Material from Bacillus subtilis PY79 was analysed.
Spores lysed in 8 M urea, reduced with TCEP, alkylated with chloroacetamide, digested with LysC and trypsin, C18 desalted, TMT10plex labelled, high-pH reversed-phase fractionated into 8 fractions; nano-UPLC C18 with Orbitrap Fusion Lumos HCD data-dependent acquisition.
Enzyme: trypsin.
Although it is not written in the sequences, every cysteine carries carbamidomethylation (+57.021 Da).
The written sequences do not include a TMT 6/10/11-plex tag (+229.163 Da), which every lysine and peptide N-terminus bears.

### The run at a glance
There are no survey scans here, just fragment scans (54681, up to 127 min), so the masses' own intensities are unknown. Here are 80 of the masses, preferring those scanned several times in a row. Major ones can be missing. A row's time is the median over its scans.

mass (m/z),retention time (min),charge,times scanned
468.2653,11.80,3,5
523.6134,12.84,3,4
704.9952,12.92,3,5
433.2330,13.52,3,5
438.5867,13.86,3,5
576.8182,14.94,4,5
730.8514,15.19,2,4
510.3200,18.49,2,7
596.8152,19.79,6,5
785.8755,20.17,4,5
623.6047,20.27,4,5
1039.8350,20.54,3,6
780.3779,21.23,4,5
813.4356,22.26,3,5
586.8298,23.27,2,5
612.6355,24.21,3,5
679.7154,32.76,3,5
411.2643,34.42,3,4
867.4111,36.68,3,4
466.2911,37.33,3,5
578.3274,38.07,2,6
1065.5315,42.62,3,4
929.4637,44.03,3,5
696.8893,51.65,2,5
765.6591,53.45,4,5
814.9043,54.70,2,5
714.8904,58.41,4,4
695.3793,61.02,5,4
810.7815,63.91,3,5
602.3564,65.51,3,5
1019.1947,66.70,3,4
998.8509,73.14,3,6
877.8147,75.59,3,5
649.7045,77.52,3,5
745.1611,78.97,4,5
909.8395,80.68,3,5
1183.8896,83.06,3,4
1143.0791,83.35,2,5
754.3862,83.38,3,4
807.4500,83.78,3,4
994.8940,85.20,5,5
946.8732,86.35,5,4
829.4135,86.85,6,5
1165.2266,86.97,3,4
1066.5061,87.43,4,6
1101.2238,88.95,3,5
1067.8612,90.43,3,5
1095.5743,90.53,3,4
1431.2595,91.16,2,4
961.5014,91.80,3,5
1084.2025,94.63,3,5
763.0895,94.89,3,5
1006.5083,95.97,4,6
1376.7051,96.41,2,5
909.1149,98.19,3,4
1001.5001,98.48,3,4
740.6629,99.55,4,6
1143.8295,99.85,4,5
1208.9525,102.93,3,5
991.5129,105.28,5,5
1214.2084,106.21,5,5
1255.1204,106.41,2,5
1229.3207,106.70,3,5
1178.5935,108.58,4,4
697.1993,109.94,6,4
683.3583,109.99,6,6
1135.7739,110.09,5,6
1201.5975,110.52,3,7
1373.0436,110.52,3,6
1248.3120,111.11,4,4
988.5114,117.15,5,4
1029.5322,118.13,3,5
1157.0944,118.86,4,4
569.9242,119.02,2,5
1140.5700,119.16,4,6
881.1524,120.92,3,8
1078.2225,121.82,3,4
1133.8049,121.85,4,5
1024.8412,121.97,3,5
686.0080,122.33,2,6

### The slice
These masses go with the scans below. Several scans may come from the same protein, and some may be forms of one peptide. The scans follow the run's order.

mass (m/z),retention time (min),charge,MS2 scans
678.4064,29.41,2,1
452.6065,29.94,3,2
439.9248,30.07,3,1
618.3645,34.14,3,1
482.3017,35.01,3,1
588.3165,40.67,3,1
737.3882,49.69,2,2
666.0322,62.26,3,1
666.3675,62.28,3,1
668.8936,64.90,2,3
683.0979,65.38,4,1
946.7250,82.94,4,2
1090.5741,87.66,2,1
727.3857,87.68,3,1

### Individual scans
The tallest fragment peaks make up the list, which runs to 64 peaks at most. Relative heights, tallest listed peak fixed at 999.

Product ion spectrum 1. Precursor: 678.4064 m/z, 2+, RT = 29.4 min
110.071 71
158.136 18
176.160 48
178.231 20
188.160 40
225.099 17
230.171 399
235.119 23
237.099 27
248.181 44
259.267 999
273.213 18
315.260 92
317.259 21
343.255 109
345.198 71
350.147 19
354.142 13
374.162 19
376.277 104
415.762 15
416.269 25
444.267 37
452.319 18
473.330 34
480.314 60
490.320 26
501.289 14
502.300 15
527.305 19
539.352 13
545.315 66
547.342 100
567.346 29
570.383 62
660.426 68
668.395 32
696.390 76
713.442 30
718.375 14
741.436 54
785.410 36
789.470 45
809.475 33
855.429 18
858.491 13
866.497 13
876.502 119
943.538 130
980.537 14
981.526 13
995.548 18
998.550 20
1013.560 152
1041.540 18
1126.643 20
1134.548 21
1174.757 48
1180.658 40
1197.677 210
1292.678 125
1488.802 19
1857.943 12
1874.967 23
What each peak is: 110.071 immonium H; 230.171 whole tag; 315.260 a1; 343.255 b1; 354.142 HSE internal; 376.277 y1; 452.319 a2; 480.314 b2; 490.320 y2; 539.352 a3; 547.342 y3; 567.346 b3; 660.426 y4; 668.395 a4; 696.390 b4; 789.470 y5; 809.475 b5; 858.491 y6-H2O; 866.497 b6; 876.502 y6; 980.537 b7; 995.548 y7-H2O; 1013.560 y7
Assignment: IHSEIGNK, 99%

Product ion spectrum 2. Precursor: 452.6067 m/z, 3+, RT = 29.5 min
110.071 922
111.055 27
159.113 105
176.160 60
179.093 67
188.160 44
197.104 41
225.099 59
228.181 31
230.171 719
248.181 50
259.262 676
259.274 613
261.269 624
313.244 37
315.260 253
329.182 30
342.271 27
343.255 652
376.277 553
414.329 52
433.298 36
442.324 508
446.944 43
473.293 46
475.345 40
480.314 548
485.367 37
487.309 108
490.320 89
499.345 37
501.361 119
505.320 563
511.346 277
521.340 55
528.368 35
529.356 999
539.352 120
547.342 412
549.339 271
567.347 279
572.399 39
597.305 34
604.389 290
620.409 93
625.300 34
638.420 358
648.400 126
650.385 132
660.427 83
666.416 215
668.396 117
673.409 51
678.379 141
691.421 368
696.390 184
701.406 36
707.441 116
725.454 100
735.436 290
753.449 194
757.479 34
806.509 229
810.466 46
Same neutral mass as scan 1, at another charge and at about the same time. Recurring here: scan 1's b1, b2, b3, b4, y1, y2, y3 and y4.
What each peak is: 110.071 immonium H; 230.171 whole tag; 315.260 a1; 343.255 b1; 376.277 y1; 473.293 y2-NH3; 480.314 b2; 490.320 y2; 539.352 a3; 547.342 y3; 549.339 b3-H2O; 567.347 b3; 660.427 y4; 668.396 a4; 678.379 b4-H2O; 696.390 b4
Assignment: IHSEIGNK, 99%

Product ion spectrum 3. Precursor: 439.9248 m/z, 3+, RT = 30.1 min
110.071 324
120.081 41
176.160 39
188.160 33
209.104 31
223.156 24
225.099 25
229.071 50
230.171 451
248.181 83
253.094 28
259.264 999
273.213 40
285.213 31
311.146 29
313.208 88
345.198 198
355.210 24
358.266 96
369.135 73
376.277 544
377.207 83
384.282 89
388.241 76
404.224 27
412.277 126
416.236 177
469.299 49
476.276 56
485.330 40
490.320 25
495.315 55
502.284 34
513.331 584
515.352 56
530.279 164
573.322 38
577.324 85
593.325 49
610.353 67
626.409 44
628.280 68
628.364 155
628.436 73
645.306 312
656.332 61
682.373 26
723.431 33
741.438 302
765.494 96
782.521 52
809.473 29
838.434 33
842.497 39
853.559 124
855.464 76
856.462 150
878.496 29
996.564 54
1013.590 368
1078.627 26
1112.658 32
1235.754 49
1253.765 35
What each peak is: 110.071 immonium H; 230.171 whole tag; 358.266 y1-H2O; 376.277 y1; 377.207 b1; 412.277 b2-CH4SO; 476.276 b2; 513.331 y2; 577.324 b3; 610.353 y3-H2O; 626.409 b4-CH4SO; 628.364 y3; 723.431 y4-H2O; 741.438 b5-CH4SO; 842.497 y5; 878.496 b6-CH4SO
Assignment: M[+15.9949]VTLDHK, 99%

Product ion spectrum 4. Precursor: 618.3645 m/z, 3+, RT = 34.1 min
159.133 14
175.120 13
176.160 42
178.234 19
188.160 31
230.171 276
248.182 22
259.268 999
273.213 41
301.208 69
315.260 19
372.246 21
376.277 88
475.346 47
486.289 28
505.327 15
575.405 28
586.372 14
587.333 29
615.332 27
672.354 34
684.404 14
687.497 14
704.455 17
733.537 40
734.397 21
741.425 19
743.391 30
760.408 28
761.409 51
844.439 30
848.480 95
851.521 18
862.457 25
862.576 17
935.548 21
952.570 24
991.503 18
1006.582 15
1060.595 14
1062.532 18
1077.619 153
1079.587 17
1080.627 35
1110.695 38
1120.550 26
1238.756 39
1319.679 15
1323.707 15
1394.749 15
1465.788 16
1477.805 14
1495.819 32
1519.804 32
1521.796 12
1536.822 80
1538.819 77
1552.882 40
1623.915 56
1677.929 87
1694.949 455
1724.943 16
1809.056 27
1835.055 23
What each peak is: 230.171 whole tag; 273.213 a1; 301.208 b1; 372.246 b2; 376.277 y1; 486.289 b3; 505.327 y4++; 587.333 a4; 615.332 b4; 672.354 b5; 684.404 y8++; 733.537 y2; 741.425 y9++; 743.391 b6; 844.439 b7; 862.576 y3; 991.503 b8; 1110.695 y5; 1120.550 b9; 1238.756 y7; 1477.805 b10; 1552.882 y10
Assignment: AANEGATFEKK, 99%

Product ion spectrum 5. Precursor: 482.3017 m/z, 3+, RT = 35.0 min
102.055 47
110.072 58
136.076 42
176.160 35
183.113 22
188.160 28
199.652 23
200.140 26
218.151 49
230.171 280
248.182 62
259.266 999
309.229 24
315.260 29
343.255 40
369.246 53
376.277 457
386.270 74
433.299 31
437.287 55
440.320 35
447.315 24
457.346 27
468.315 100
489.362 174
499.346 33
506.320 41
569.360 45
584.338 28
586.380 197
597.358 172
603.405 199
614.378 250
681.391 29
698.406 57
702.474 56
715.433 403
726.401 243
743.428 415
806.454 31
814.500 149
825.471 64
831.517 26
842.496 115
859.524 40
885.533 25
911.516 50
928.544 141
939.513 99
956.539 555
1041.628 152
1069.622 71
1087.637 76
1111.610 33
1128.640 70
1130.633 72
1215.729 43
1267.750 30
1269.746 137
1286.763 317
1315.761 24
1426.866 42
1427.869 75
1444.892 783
What each peak is: 102.055 immonium E; 230.171 whole tag; 376.277 y1; 386.270 b1; 457.346 a2; 468.315 b2-NH3; 489.362 y2; 597.358 b3-NH3; 603.405 y3; 614.378 b3; 702.474 y4; 715.433 a4; 726.401 b4-NH3; 743.428 b4; 814.500 a5; 825.471 b5-NH3; 831.517 y5; 842.496 b5; 928.544 a6; 939.513 b6-NH3; 956.539 b6; 1041.628 a7; 1069.622 b7; 1444.892 parent
Assignment: RVEEVNIK, 99%

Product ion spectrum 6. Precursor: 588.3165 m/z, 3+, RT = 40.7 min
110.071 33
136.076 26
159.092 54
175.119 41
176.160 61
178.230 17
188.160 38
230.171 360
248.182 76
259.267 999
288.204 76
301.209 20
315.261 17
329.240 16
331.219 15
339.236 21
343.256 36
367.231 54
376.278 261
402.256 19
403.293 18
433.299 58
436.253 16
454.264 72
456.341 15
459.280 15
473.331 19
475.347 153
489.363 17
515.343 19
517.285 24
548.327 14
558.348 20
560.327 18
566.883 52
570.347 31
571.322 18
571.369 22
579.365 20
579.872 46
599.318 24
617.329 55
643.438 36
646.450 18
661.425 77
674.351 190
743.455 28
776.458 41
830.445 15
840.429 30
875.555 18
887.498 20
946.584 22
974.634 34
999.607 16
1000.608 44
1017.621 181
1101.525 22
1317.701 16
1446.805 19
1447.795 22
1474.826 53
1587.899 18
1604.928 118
What each peak is: 110.071 immonium H; 136.076 immonium Y; 159.092 immonium W; 230.171 whole tag; 331.219 y3++; 339.236 a1; 367.231 b1; 376.278 y1; 436.253 b2-H2O; 454.264 b2; 475.347 y2; 599.318 b3-H2O; 617.329 b3; 661.425 y3; 674.351 b4; 776.458 y4; 840.429 b6-H2O; 887.498 y5-NH3; 1101.525 b8
Assignment: HSYGPSQDWVK picked at isotope +1, 99%

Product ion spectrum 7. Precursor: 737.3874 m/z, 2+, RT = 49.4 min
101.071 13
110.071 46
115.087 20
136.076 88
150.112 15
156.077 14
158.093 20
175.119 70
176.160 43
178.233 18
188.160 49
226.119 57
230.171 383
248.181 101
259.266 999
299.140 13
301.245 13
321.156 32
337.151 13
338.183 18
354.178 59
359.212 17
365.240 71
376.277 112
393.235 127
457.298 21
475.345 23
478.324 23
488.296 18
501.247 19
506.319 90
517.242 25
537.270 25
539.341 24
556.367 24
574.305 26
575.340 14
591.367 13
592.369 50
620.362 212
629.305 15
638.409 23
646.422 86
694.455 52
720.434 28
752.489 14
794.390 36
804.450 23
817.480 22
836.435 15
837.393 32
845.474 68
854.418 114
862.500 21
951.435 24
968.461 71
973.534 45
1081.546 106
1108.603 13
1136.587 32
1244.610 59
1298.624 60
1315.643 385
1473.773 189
What each peak is: 101.071 immonium Q; 136.076 immonium Y; 158.093 y1-NH3; 175.119 y1; 230.171 whole tag; 321.156 y2-NH3; 338.183 y2; 354.178 PQQ internal; 365.240 a1; 393.235 b1; 478.324 a2; 501.247 y3; 506.319 b2; 517.242 PQQY internal; 592.369 a3; 620.362 b3; 629.305 y4; 817.480 a5; 837.393 y6-NH3; 845.474 b5; 854.418 y6; 951.435 y7-NH3; 968.461 y7; 973.534 b6; 1081.546 y8; 1108.603 a7; 1136.587 b7; 1473.773 parent
Assignment: YLNPQQYYR, 99%

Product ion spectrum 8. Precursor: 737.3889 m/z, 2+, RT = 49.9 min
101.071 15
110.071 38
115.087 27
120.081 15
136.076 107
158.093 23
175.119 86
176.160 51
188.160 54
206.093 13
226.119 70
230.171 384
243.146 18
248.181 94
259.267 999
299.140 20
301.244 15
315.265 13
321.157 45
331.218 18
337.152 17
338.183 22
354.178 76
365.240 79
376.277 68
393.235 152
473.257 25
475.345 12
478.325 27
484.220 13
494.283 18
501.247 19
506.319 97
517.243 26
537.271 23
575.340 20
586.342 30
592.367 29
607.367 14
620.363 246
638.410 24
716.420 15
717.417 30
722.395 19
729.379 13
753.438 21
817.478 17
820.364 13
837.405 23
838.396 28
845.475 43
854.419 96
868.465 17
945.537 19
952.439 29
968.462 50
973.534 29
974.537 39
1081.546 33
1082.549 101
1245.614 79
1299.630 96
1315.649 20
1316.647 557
The same precursor as scan 7. The peaks in common include scan 7's b5, b6, y1, y2, y3, y6, y7 and y8.
What each peak is: 101.071 immonium Q; 136.076 immonium Y; 158.093 y1-NH3; 175.119 y1; 230.171 whole tag; 321.157 y2-NH3; 338.183 y2; 354.178 PQQ internal; 365.240 a1; 393.235 b1; 478.325 a2; 484.220 y3-NH3; 501.247 y3; 506.319 b2; 517.243 PQQY internal; 592.367 a3; 620.363 b3; 717.417 b4; 817.478 a5; 845.475 b5; 854.419 y6; 945.537 a6; 968.462 y7; 973.534 b6; 1081.546 y8
Assignment: YLNPQQYYR, 99%

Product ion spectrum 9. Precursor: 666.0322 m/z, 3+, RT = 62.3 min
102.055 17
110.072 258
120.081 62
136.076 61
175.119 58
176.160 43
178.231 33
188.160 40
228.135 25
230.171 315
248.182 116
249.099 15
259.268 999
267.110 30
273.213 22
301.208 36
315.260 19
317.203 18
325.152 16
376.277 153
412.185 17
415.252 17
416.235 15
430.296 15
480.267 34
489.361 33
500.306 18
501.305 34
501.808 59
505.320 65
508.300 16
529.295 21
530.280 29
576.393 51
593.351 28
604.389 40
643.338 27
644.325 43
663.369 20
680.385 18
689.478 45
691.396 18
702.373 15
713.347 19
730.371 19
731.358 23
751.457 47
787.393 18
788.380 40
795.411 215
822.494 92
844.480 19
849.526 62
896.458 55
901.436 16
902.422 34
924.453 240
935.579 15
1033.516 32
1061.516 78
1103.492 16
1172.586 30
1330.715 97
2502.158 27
What each peak is: 102.055 immonium E; 110.072 immonium H; 120.081 immonium F; 136.076 immonium Y; 230.171 whole tag; 317.203 b1; 376.277 y1; 480.267 b2; 505.320 y2; 593.351 b3; 604.389 y3; 680.385 b4; 702.373 y10++; 751.457 y4; 795.411 b5; 822.494 y5; 896.458 a6; 924.453 b6; 935.579 y6; 1033.516 a7; 1061.516 b7
Assignment: SYLSDEHIAFVEK, 99%

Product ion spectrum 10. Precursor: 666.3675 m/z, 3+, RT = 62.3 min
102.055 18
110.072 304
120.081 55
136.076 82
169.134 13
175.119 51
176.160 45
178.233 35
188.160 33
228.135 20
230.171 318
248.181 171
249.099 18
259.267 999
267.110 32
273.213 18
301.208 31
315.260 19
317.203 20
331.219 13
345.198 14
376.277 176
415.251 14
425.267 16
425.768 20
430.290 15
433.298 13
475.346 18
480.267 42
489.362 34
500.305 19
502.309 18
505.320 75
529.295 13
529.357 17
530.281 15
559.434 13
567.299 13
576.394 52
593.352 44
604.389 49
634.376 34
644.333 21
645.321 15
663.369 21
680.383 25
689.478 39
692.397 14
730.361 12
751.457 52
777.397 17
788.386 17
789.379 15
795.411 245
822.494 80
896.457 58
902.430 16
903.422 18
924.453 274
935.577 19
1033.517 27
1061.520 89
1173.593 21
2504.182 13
What each peak is: 102.055 immonium E; 110.072 immonium H; 120.081 immonium F; 136.076 immonium Y; 230.171 whole tag; 317.203 b1; 376.277 y1; 480.267 b2; 505.320 y2; 593.352 b3; 604.389 y3; 680.383 b4; 751.457 y4; 777.397 b5-H2O; 795.411 b5; 822.494 y5; 896.457 a6; 924.453 b6; 935.577 y6; 1033.517 a7; 1061.520 b7
Assignment: SYLSDEHIAFVEK picked at isotope +1, 99%

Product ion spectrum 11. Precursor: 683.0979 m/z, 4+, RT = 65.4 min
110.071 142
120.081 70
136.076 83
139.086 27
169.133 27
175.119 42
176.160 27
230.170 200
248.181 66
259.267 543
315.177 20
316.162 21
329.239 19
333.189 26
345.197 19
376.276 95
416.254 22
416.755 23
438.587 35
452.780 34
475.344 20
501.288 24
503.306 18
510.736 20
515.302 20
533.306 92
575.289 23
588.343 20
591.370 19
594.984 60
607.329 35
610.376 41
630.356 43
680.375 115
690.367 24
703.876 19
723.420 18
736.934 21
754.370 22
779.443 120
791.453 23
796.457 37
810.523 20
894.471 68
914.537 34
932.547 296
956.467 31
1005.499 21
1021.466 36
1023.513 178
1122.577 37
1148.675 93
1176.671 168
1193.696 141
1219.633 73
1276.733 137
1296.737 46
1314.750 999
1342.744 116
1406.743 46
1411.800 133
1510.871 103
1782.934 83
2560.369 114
What each peak is: 110.071 immonium H; 120.081 immonium F; 136.076 immonium Y; 230.170 whole tag; 376.276 y1; 510.736 b6++; 607.329 b3; 610.376 y3; 690.367 b4-CH4SO; 754.370 b4; 796.457 y4; 956.467 b6-CH4SO
Assignment: TFEM[+15.9949]HEIAEYGVAAHWAYK picked at isotope +2, 80%

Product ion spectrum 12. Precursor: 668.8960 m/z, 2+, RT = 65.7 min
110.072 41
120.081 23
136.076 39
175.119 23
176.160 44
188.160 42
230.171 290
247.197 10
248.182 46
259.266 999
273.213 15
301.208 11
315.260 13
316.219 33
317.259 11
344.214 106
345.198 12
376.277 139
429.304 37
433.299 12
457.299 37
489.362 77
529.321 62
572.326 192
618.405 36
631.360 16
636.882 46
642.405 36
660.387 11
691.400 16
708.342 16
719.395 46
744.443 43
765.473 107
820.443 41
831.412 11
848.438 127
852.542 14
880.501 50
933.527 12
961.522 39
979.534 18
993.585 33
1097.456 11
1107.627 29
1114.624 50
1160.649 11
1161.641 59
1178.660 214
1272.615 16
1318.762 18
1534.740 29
What each peak is: 120.081 immonium F; 230.171 whole tag; 316.219 a1; 344.214 b1; 376.277 y1; 429.304 a2; 457.299 b2; 489.362 y2; 572.326 b3; 618.405 y3; 660.387 parent-NH3++; 691.400 a4; 719.395 b4; 765.473 y4; 820.443 a5; 831.412 b5-NH3; 848.438 b5; 880.501 y5; 933.527 a6; 961.522 b6; 993.585 y6
Assignment: NLDFELK, 95%

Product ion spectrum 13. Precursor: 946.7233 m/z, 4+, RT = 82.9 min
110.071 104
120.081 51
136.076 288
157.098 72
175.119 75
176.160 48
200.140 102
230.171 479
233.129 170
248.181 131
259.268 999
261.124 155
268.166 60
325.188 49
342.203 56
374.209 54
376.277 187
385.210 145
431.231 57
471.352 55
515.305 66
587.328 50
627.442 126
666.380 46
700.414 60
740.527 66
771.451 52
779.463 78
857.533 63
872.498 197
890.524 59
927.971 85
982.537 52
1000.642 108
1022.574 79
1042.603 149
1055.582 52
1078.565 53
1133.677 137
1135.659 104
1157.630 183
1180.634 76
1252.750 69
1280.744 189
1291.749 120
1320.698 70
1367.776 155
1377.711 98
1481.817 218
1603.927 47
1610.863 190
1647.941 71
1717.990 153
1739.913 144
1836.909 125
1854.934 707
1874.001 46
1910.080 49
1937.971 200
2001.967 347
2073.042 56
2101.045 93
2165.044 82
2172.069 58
What each peak is: 120.081 immonium F; 136.076 immonium Y; 157.098 VG internal; 175.119 y1; 230.171 whole tag; 515.305 b3; 587.328 y5; 700.414 y6; 771.451 y7; 872.498 y8; 927.971 b12++; 1042.603 y10; 1133.677 b6; 1157.630 y11; 1252.750 a7; 1280.744 b7; 1320.698 y12; 1367.776 b8; 1377.711 y13; 1481.817 b9; 1610.863 b10; 1739.913 b11; 1836.909 b12-H2O; 1854.934 b12; 1937.971 b13-CH4SO; 2001.967 b13; 2101.045 b14-CH4SO; 2165.044 b14; 2172.069 b15-CH4SO
Assignment: VADKFNFSNEEDM[+15.9949]YAAVGYN[+0.9840]GITALQVANR picked at isotope +1, 90%

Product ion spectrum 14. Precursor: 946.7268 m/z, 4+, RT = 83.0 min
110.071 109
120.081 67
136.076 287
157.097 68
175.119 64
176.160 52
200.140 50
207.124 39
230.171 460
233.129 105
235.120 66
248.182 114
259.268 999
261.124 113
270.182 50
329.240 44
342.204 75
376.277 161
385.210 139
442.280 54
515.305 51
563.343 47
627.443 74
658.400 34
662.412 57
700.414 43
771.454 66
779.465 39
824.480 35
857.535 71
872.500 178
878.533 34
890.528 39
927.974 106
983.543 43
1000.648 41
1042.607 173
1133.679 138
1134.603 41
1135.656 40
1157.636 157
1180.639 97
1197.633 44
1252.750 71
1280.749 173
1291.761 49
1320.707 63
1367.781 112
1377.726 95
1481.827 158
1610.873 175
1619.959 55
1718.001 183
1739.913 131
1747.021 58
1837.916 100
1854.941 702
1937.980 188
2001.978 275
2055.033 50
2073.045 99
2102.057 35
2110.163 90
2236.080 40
What each peak is: 120.081 immonium F; 136.076 immonium Y; 157.097 VG internal; 175.119 y1; 230.171 whole tag; 329.240 b1; 515.305 b3; 700.414 y6; 771.454 y7; 872.500 y8; 927.974 b12++; 1042.607 y10; 1133.679 b6; 1157.636 y11; 1252.750 a7; 1280.749 b7; 1320.707 y12; 1367.781 b8; 1377.726 y13; 1481.827 b9; 1610.873 b10; 1739.913 b11; 1837.916 b12-NH3; 1854.941 b12; 1937.980 b13-CH4SO; 2001.978 b13; 2236.080 b15
Assignment: VADKFNFSNEEDM[+15.9949]YAAVGYN[+0.9840]GITALQVANR picked at isotope +1, 90%

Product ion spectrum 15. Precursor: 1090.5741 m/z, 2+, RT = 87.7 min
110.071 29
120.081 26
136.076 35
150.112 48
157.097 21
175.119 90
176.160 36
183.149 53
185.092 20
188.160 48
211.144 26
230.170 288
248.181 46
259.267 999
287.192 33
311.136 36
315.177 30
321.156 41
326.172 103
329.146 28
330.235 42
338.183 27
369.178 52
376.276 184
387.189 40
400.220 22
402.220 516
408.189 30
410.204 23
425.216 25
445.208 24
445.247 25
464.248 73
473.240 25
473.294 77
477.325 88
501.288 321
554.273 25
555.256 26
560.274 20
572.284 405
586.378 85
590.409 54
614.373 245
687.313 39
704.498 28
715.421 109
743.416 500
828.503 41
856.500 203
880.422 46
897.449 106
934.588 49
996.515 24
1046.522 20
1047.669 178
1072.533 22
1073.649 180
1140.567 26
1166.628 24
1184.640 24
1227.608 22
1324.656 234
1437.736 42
What each peak is: 120.081 immonium F; 136.076 immonium Y; 157.097 PS-CO internal; 175.119 y1; 183.149 LP-CO internal; 185.092 PS internal; 211.144 LP internal; 230.170 whole tag; 287.192 b1; 321.156 y2-NH3; 326.172 PID internal; 329.146 PSGS internal; 338.183 y2; 402.220 b2; 408.189 y3-NH3; 425.216 y3; 473.240 PIDF internal; 473.294 a3; 501.288 b3; 554.273 y4-H2O; 555.256 y4-NH3; 560.274 PIDFS internal; 572.284 y4; 586.378 a4; 614.373 b4; 687.313 y5; 715.421 a5; 743.416 b5; 828.503 a6; 856.500 b6; 880.422 y7-NH3; 897.449 y7; 996.515 y8; 1140.567 y10; 1166.628 b10-H2O; 1184.640 b10; 1227.608 y11; 1324.656 y12; 1437.736 y13
Assignment: GDVIELPSGSVPIDFSYR, 99%

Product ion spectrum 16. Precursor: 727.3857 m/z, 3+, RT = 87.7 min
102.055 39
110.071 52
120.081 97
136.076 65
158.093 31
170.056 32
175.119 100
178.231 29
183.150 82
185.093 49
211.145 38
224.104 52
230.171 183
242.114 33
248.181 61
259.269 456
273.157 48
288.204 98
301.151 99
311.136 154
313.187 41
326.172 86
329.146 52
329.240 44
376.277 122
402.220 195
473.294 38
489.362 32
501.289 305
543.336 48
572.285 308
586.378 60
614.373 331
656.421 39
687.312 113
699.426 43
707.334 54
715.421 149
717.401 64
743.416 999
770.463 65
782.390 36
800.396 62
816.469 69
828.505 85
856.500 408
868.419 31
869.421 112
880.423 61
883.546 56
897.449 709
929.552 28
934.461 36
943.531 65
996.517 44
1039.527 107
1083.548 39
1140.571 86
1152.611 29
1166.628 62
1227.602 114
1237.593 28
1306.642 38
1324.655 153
Same neutral mass as scan 15, in a different charge state and at about the same time. Recurring here: that scan's y1, y4, y5, y7, y8, y10, y11 and y12.
What each peak is: 102.055 immonium E; 120.081 immonium F; 136.076 immonium Y; 158.093 y1-NH3; 175.119 y1; 183.150 LP-CO internal; 185.093 PS internal; 211.145 LP internal; 224.104 PSG-H2O internal; 230.171 whole tag; 242.114 PSG internal; 326.172 PID internal; 329.146 PSGS internal; 402.220 b2; 473.294 a3; 501.289 b3; 572.285 y4; 586.378 a4; 614.373 b4; 687.312 y5; 715.421 a5; 743.416 b5; 782.390 y6-H2O; 800.396 y6; 828.505 a6; 856.500 b6; 880.423 y7-NH3; 897.449 y7; 996.517 y8; 1083.548 y9; 1140.571 y10; 1166.628 b10-H2O; 1227.602 y11; 1306.642 y12-H2O; 1324.655 y12
Assignment: GDVIELPSGSVPIDFSYR, 99%

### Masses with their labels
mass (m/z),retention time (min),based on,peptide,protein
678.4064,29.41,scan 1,IHSEIGNK,relA
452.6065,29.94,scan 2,IHSEIGNK,relA
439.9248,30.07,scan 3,M[+15.9949]VTLDHK,relA
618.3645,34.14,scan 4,AANEGATFEKK,relA
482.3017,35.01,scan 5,RVEEVNIK,relA
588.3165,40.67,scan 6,HSYGPSQDWVK picked at isotope +1,relA
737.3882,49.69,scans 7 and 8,YLNPQQYYR,relA
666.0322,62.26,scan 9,SYLSDEHIAFVEK,relA
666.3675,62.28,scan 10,SYLSDEHIAFVEK picked at isotope +1,relA
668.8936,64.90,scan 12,NLDFELK,relA (or a close relative)
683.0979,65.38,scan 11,TFEM[+15.9949]HEIAEYGVAAHWAYK picked at isotope +2 (uncertain),"relA, if the peptide is right"
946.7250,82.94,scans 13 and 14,VADKFNFSNEEDM[+15.9949]YAAVGYN[+0.9840]GITALQVANR picked at isotope +1,relA
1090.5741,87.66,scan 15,GDVIELPSGSVPIDFSYR,relA
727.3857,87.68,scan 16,GDVIELPSGSVPIDFSYR,relA

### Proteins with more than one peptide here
- Scans 1, 2, 3, 4, 5, 6, 7, 8, 9, 10, 12, 13, 14, 15 and 16: 10 peptides of GTP pyrophosphokinase (relA, O54408). These scans cover residues 18-30, 194-202, 228-235, 351-361, 401-426, 436-442, 456-466, 503-509 and 520-549 of its 734 residues. 1 of the peptides could also come from a close relative. Scan 11 may belong here too.